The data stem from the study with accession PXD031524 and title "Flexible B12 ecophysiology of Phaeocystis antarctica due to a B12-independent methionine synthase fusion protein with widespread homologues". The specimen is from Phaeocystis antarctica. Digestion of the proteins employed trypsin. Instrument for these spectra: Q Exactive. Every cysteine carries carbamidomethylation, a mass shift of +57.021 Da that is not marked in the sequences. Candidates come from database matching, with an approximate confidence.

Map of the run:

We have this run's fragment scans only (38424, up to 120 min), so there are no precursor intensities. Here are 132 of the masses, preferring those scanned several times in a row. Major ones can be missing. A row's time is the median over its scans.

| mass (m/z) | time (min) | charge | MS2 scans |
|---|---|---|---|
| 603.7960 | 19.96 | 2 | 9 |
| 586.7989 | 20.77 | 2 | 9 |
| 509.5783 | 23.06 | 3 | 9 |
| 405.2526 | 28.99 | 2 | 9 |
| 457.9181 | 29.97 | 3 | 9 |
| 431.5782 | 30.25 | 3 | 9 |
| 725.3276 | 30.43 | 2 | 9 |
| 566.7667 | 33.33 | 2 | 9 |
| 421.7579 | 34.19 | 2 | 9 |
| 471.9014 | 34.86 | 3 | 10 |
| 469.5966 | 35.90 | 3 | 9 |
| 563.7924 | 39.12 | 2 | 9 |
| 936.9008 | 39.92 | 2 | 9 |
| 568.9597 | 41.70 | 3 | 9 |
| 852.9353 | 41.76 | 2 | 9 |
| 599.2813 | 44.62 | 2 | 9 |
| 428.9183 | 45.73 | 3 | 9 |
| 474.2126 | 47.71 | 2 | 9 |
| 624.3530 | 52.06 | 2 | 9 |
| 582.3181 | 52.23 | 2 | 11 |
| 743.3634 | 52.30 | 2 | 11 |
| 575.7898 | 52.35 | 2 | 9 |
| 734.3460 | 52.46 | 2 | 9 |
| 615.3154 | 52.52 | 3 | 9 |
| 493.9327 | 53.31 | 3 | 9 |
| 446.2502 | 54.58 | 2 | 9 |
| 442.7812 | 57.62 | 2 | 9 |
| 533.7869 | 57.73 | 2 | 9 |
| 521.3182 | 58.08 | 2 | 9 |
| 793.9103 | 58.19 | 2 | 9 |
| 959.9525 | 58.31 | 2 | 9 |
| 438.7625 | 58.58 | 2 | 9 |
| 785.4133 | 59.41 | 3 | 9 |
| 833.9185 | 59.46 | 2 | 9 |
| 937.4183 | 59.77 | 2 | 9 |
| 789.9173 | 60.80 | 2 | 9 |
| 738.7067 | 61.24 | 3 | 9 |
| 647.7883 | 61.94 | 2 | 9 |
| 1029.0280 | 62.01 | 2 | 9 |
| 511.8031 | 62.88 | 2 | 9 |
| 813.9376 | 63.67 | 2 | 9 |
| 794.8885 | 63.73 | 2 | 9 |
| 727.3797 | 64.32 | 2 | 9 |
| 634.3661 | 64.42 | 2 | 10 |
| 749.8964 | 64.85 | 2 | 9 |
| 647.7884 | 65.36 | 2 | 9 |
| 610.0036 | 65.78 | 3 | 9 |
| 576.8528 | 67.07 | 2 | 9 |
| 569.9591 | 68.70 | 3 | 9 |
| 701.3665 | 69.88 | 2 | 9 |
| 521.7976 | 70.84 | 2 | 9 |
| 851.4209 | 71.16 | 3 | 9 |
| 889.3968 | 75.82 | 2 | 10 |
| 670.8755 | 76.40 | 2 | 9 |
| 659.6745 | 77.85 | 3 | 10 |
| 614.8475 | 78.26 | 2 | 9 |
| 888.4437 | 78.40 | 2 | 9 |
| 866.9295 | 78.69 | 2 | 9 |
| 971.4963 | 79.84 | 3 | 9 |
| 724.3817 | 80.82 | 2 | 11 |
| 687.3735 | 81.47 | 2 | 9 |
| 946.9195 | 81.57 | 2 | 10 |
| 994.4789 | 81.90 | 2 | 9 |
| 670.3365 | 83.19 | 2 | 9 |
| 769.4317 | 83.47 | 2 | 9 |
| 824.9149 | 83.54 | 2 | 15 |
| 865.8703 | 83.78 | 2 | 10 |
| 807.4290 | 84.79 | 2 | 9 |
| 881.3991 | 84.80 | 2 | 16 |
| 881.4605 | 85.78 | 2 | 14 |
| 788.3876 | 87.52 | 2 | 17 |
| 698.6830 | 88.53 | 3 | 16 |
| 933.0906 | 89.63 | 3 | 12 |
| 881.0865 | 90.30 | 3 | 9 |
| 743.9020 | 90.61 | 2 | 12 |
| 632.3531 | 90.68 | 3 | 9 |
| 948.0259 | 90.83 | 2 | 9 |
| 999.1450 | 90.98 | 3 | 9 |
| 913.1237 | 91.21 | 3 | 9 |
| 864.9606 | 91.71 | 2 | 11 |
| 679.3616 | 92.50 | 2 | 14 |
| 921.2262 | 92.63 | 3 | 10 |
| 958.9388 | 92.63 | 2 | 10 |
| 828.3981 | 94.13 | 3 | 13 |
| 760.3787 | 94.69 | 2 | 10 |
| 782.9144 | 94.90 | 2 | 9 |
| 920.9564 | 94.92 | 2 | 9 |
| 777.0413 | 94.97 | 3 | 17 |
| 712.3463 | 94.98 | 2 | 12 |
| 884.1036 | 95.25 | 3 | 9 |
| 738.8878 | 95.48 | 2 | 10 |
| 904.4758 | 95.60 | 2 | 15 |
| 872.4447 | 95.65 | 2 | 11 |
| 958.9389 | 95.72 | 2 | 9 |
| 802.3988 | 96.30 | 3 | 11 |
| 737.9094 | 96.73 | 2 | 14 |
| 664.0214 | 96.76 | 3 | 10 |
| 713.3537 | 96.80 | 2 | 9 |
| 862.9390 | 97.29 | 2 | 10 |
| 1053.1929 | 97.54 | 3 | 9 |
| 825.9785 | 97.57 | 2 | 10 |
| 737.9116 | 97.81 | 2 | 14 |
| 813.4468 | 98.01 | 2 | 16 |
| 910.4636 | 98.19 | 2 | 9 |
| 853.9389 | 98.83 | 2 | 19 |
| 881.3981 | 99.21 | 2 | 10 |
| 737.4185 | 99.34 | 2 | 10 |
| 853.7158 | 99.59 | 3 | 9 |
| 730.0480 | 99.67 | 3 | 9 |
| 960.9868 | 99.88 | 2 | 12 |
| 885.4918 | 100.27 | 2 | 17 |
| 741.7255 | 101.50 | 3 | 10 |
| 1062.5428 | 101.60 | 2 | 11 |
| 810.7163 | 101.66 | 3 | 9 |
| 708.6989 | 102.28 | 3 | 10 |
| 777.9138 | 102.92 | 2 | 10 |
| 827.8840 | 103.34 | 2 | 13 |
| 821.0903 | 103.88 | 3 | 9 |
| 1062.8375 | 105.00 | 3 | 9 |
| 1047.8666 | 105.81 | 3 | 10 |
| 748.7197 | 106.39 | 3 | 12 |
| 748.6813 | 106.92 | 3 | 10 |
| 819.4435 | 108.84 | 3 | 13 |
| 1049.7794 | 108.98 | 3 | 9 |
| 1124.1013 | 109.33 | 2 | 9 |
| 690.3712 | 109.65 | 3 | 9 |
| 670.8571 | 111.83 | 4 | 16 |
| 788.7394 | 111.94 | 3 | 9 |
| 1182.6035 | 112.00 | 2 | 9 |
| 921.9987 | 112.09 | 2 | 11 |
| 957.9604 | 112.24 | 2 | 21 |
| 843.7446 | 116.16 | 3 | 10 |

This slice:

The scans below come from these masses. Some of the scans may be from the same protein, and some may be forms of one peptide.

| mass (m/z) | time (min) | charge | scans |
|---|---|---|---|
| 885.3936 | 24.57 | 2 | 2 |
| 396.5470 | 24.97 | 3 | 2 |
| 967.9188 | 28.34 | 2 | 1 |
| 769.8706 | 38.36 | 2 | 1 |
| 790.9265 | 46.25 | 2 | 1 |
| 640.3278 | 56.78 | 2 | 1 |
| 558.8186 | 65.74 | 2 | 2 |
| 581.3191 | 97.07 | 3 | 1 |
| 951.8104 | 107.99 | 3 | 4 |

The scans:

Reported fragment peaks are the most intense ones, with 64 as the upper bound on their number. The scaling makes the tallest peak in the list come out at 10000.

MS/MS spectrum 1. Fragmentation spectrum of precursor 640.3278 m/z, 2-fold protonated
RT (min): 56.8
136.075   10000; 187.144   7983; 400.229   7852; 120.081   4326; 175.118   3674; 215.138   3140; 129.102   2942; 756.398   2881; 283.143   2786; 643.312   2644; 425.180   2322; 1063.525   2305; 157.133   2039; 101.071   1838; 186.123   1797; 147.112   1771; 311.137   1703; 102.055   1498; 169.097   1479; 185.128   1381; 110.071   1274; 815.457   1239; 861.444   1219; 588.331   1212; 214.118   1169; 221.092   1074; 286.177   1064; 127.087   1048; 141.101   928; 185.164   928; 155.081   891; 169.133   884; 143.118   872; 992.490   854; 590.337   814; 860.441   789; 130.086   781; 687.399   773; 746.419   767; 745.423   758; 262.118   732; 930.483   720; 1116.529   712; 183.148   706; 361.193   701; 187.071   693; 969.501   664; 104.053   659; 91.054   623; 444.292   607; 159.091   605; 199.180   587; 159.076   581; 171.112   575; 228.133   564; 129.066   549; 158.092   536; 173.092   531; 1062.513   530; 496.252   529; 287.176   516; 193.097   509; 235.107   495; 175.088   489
Candidate sequences:
#1 YFNVIGADPAGR 0.90
Source protein: NAD(P)-binding domain-containing protein (PANT1444_LOCUS4143, A0A7S0E5F8)
Labelled peaks:
- y1, 175.118
- y4, 400.229
- y7, 643.312
- y8, 756.398
- y10, 969.501
- b2, 311.137
- b3, 425.180
- y1-NH3, 158.092
- a2, 283.143
- imm. F, 120.081
- imm. Y, 136.075

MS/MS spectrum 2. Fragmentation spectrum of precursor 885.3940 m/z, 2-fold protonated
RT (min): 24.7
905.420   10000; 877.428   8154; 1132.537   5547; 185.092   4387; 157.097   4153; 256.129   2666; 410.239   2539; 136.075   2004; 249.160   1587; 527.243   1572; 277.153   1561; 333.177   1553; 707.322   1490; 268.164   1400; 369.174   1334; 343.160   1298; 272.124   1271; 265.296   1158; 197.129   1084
Candidate sequences:
#1 LYNTGNSDPTGTTDGEK 0.90
Source protein: lactoylglutathione lyase (PANT1444_LOCUS9773, A0A7S0HNM1)
Labelled peaks:
- y3, 333.177
- y7, 707.322
- y9, 905.420
- b2, 277.153
- a2, 249.160
- internal PTG, 256.129
- imm. Y, 136.075

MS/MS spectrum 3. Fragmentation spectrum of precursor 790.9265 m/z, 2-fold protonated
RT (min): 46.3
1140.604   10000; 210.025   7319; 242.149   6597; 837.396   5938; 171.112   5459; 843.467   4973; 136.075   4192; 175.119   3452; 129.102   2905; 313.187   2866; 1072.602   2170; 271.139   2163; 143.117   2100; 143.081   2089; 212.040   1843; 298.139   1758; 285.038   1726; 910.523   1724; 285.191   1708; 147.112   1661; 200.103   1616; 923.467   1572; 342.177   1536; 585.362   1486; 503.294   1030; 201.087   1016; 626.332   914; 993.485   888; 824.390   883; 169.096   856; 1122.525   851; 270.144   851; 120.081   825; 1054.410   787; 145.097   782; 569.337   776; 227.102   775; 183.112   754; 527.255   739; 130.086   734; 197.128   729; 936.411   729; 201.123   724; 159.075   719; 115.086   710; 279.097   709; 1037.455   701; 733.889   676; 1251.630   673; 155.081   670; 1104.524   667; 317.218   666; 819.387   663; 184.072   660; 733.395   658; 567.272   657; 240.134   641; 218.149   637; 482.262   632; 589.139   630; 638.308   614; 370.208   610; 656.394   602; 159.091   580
Candidate sequences:
#1 AVAAQPAEPTAAWVAK 0.99
Source protein: Uncharacterized protein (PANT1444_LOCUS3929, A0A7S0E774)
Labelled peaks:
- y1, 147.112
- y2, 218.149
- y3, 317.218
- y4, 503.294
- y8, 843.467
- y11, 1140.604
- b2, 171.112
- b3, 242.149
- b4, 313.187
- y1-H2O, 129.102
- y1-NH3, 130.086
- y2-NH3, 201.123
- y12-NH3, 1251.630
- a2, 143.117
- a4, 285.191
- internal PTA, 270.144
- internal AAQ, 271.139
- internal PAE, 298.139
- internal VAAQ, 370.208
- internal PTAAW, 527.255
- internal PAEPTA, 567.272
- internal PTAAWV, 626.332
- imm. W, 159.091

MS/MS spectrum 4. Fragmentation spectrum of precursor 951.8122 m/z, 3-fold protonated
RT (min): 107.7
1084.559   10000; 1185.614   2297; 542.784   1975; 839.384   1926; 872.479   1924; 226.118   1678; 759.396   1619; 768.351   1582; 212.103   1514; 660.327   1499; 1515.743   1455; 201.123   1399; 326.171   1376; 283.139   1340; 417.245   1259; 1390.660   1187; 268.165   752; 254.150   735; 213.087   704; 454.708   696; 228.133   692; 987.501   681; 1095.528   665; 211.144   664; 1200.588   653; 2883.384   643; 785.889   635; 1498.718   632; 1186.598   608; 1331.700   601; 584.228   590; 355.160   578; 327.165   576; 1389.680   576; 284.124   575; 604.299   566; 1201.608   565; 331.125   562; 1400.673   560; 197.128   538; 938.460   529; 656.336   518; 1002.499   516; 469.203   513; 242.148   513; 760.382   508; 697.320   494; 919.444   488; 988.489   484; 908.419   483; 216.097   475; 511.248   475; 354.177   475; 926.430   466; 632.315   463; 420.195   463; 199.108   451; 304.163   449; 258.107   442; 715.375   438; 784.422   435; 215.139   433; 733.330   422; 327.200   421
Candidate sequences:
#1 SVPNAADDLAASLIDNTTPDLVQDIER 0.90
Source protein: prolyl aminopeptidase (PANT1444_LOCUS14180, A0A7S0EYC1)
Labelled peaks:
- y2, 304.163
- y3, 417.245
- y5, 660.327
- y6, 759.396
- y7, 872.479
- y8, 987.501
- y9, 1084.559
- y9^2+, 542.784
- y10, 1185.614
- y13, 1515.743
- y13-NH3, 1498.718
- internal AAD, 258.107
- internal PNA, 283.139
- internal PDL, 326.171
- internal DNT, 331.125
- internal PNAA, 354.177
- internal PNAAD, 469.203
- internal PNAADD, 584.228

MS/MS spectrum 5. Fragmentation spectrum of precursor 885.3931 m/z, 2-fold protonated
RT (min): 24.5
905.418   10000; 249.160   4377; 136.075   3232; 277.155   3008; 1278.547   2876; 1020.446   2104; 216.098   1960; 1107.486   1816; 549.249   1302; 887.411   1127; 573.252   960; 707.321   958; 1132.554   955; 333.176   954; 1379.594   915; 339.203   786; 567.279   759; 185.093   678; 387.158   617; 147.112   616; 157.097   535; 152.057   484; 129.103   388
Same precursor as scan 2 and at about the same time. The peaks in common include scan 2's b2, y3, y7 and y9.
Candidate sequences:
#1 LYNTGNSDPTGTTDGEK 0.99
Source protein: lactoylglutathione lyase (PANT1444_LOCUS9773, A0A7S0HNM1)
Labelled peaks:
- y1, 147.112
- y3, 333.176
- y5, 549.249
- y7, 707.321
- y9, 905.418
- y10, 1020.446
- y11, 1107.486
- y13, 1278.547
- y14, 1379.594
- b2, 277.155
- y1-H2O, 129.103
- y9-H2O, 887.411
- a2, 249.160
- internal NT, 216.098
- internal PTGTTD, 573.252
- imm. Y, 136.075

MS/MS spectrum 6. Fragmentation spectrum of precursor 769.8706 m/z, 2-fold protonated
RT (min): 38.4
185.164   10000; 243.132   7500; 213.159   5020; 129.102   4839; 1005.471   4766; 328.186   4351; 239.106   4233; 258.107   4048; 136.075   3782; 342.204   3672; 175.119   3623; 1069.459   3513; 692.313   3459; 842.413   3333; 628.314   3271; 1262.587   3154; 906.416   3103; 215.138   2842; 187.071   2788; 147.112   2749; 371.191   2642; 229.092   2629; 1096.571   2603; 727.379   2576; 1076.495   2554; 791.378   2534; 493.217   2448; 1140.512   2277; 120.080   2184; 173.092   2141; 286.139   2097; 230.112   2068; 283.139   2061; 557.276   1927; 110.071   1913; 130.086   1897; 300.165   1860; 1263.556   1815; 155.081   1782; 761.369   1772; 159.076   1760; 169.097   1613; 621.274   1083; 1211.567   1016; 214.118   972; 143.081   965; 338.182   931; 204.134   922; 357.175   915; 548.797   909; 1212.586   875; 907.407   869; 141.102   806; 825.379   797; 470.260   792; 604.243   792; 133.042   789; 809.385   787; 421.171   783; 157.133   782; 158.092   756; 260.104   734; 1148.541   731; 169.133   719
Candidate sequences:
#1 LVDAAYDVAQGGM(ox)GR 0.90
Source protein: NAD(P)-binding domain-containing protein (PANT1444_LOCUS4143, A0A7S0E5F8)
Labelled peaks:
- y1, 175.119
- y5, 493.217
- y6, 621.274
- y7, 692.313
- y8, 791.378
- y9, 906.416
- y10, 1069.459
- y11, 1140.512
- b2, 213.159
- b3, 328.186
- b5, 470.260
- y1-NH3, 158.092
- y6-CH4SO, 557.276
- y6-NH3, 604.243
- y7-CH4SO, 628.314
- y8-CH4SO, 727.379
- y9-CH4SO, 842.413
- y10-CH4SO, 1005.471
- a2, 185.164
- internal DAA, 258.107
- internal VDA, 286.139
- internal VDAA, 357.175
- internal DAAY, 421.171
- imm. Y, 136.075

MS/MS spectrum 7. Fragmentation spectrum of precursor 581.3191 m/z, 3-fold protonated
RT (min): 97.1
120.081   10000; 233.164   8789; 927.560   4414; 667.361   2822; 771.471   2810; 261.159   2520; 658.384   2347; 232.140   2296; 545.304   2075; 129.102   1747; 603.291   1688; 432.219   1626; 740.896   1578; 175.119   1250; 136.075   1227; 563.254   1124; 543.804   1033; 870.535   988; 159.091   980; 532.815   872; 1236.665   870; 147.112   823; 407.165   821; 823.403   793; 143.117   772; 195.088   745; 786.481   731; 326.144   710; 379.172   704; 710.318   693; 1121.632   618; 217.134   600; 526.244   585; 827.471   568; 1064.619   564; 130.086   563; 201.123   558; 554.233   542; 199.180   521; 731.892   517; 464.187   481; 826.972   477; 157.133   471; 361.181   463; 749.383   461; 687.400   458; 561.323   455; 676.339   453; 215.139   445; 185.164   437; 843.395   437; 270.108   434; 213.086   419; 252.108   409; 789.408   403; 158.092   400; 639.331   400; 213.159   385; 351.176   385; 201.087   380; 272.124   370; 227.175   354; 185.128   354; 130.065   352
Candidate sequences:
#1 LPEAEVM(ox)GIVQDLAIK 0.90
Source protein: NAD(P)-binding domain-containing protein (PANT1444_LOCUS4143, A0A7S0E5F8)
Labelled peaks:
- y1, 147.112
- y6, 687.400
- y7, 786.481
- b6, 639.331
- b8, 843.395
- y1-H2O, 129.102
- y1-NH3, 130.086
- y10-NH3^2+, 543.804

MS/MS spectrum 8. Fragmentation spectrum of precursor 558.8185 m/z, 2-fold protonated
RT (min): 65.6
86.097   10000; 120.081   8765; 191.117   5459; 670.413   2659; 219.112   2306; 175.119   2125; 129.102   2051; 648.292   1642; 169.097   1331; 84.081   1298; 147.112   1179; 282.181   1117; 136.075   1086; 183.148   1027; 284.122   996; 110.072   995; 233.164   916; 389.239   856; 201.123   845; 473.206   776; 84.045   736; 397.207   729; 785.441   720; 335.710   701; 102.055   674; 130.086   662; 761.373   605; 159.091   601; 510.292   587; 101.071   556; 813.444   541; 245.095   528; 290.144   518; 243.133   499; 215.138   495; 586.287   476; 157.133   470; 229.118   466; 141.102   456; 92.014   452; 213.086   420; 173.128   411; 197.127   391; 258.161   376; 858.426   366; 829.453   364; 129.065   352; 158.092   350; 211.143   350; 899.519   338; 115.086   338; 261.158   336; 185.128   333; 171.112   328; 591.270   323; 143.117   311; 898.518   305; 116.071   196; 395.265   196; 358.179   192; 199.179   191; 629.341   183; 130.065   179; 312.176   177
Candidate sequences:
#1 AFIDPAIIEK 0.99
Source protein: prolyl aminopeptidase (PANT1444_LOCUS14180, A0A7S0EYC1)
Labelled peaks:
- y1, 147.112
- y3, 389.239
- y6, 670.413
- y6^2+, 335.710
- y7, 785.441
- y8, 898.518
- b2, 219.112
- y1-H2O, 129.102
- y1-NH3, 130.086
- a2, 191.117
- internal PA-CO, 141.102
- internal AI-CO, 157.133
- internal PA, 169.097
- internal AI, 185.128
- internal ID-CO, 201.123
- internal DP, 213.086
- internal IE-CO, 215.138
- internal ID, 229.118
- internal FI-CO, 233.164
- internal IE, 243.133
- internal FI, 261.158
- internal PAI, 282.181
- internal DPA, 284.122
- internal PAII, 395.265
- internal IDPA, 397.207
- imm. E-H2O, 84.045
- imm. K-NH3, 84.081
- imm. L/I, 86.097
- imm. E, 102.055
- imm. F, 120.081
- y8 isotope, 899.519
Probably mixed in: KVPM(ox)IDLPLGATEDR, charge 3, m/z 557.63; its peaks: y1 175.119, y2 290.144, y5 591.270, y6 648.292, y7 761.373, y8 858.426

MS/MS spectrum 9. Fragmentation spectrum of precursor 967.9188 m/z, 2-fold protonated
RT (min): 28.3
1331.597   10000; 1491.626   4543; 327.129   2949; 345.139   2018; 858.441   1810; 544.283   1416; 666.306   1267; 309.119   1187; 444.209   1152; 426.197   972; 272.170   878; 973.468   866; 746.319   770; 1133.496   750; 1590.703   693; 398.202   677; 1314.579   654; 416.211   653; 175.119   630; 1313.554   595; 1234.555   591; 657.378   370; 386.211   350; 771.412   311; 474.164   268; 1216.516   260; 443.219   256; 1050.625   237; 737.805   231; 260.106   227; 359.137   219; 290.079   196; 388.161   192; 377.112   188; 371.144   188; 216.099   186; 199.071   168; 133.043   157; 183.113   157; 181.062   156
Candidate sequences:
#1 ESQVCPTCDSNLGTNPR 0.99
Source protein: RING-type domain-containing protein (PANT1444_LOCUS15012, A0A7S0EYT2)
Labelled peaks:
- y1, 175.119
- y2, 272.170
- y3, 386.211
- y5, 544.283
- y7, 771.412
- y8, 858.441
- y9, 973.468
- y10, 1133.496
- y11, 1234.555
- y12, 1331.597
- y12^2+, 666.306
- y13, 1491.626
- y13^2+, 746.319
- y14, 1590.703
- b3, 345.139
- b4, 444.209
- y12-NH3, 1314.579
- y13-NH3^2+, 737.805
- b2-H2O, 199.071
- b3-H2O, 327.129
- b4-H2O, 426.197
- a4, 416.211
- internal SQ, 216.099
- internal VC, 260.106
- internal CPT, 359.137
- internal TCD, 377.112
- internal PTCD, 474.164
- imm. C(cam), 133.043

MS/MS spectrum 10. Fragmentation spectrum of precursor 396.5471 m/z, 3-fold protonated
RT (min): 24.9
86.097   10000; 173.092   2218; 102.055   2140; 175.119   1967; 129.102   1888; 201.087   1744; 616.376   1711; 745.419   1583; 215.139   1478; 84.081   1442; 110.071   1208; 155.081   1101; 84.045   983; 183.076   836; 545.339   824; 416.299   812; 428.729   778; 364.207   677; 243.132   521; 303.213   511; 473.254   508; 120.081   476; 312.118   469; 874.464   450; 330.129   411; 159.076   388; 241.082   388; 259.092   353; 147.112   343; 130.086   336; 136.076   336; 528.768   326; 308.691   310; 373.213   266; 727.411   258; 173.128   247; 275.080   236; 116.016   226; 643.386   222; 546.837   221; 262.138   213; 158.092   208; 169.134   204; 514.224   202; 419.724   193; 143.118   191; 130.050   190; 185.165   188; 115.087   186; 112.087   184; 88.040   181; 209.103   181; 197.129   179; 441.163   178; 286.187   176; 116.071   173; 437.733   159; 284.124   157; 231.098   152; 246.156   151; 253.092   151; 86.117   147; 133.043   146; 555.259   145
Candidate sequences:
#1 IEAEEAELKR 0.99
Source protein: KOW domain-containing protein (PANT1444_LOCUS18016, A0A7S0NCA2)
Labelled peaks:
- y1, 175.119
- y2, 303.213
- y3, 416.299
- y4, 545.339
- y5, 616.376
- y5^2+, 308.691
- y6, 745.419
- y6^2+, 373.213
- y7, 874.464
- y7^2+, 437.733
- y8^2+, 473.254
- b2, 243.132
- y1-NH3, 158.092
- y2-NH3, 286.187
- y6-H2O, 727.411
- y6-H2O^2+, 364.207
- y7-H2O^2+, 428.729
- y9-H2O^2+, 528.768
- a2, 215.139
- internal EA-CO, 173.092
- internal EA-H2O, 183.076
- internal EA, 201.087
- internal EE-CO, 231.098
- internal EE-H2O, 241.082
- internal EE, 259.092
- internal EAE-H2O, 312.118
- internal EAE, 330.129
- imm. E-H2O, 84.045
- imm. K-NH3, 84.081
- imm. L/I, 86.097
- imm. E, 102.055
- imm. R-NH3, 112.087

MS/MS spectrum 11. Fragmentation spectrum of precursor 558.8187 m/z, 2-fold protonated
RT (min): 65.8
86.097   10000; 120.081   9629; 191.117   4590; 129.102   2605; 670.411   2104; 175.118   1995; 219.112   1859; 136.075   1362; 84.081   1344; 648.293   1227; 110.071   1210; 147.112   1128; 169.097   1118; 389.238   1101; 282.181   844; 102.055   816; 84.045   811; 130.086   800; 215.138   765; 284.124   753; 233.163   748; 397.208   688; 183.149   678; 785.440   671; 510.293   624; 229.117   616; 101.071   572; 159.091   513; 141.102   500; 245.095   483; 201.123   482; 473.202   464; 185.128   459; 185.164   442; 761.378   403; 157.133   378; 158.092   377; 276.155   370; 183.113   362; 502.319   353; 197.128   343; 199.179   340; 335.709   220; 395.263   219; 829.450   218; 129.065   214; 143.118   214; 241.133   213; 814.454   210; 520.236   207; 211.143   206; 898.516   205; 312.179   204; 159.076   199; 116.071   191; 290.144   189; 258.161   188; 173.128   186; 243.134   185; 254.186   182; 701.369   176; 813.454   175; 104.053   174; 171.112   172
The same precursor as scan 8 and at about the same time. The peaks in common include that scan's b2, y1, y3, y6, y6^2+, y7 and y8.
Candidate sequences:
#1 AFIDPAIIEK 0.99
Source protein: prolyl aminopeptidase (PANT1444_LOCUS14180, A0A7S0EYC1)
Labelled peaks:
- y1, 147.112
- y2, 276.155
- y3, 389.238
- y4, 502.319
- y6, 670.411
- y6^2+, 335.709
- y7, 785.440
- y8, 898.516
- b2, 219.112
- y1-H2O, 129.102
- y1-NH3, 130.086
- a2, 191.117
- internal PA-CO, 141.102
- internal AI-CO, 157.133
- internal PA, 169.097
- internal AI, 185.128
- internal ID-CO, 201.123
- internal IE-CO, 215.138
- internal ID, 229.117
- internal IE, 243.134
- internal PAI, 282.181
- internal DPA, 284.124
- internal PAII, 395.263
- internal IDPA, 397.208
- imm. E-H2O, 84.045
- imm. K-NH3, 84.081
- imm. L/I, 86.097
- imm. E, 102.055
- imm. F, 120.081
Probably mixed in: KVPM(ox)IDLPLGATEDR, charge 3, m/z 557.63; its peaks: y1 175.118, y2 290.144, y4 520.236, y6 648.293, y7 761.378, b7 813.454

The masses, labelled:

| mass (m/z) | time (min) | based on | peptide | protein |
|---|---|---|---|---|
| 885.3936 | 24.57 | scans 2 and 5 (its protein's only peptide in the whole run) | LYNTGNSDPTGTTDGEK | lactoylglutathione lyase (A0A7S0HNM1) (rests on one peptide) |
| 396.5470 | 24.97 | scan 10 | IEAEEAELKR | KOW domain-containing protein (A0A7S0NCA2) |
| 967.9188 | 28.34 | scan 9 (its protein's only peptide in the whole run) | ESQVCPTCDSNLGTNPR | RING-type domain-containing protein (A0A7S0EYT2) (rests on one peptide) |
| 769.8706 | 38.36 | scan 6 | LVDAAYDVAQGGM(ox)GR | NAD(P)-binding domain-containing protein (A0A7S0E5F8) |
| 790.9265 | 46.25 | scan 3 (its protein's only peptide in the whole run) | AVAAQPAEPTAAWVAK | Uncharacterized protein (A0A7S0E774) (rests on one peptide) |
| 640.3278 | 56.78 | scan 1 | YFNVIGADPAGR | NAD(P)-binding domain-containing protein (A0A7S0E5F8) |
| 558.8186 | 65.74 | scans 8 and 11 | AFIDPAIIEK | prolyl aminopeptidase (A0A7S0EYC1) |
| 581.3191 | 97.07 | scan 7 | LPEAEVM(ox)GIVQDLAIK | NAD(P)-binding domain-containing protein (A0A7S0E5F8) |
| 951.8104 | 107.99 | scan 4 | SVPNAADDLAASLIDNTTPDLVQDIER | prolyl aminopeptidase (A0A7S0EYC1) |

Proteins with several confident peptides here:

- Scans 1, 6 and 7: 3 peptides of NAD(P)-binding domain-containing protein (PANT1444_LOCUS4143, A0A7S0E5F8). These scans cover residues 267-278, 294-308 and 572-587 of its 1229 residues.
- Scans 4, 8 and 11: 2 peptides of prolyl aminopeptidase (PANT1444_LOCUS14180, A0A7S0EYC1). These scans cover residues 46-72 and 193-202 of its 271 residues.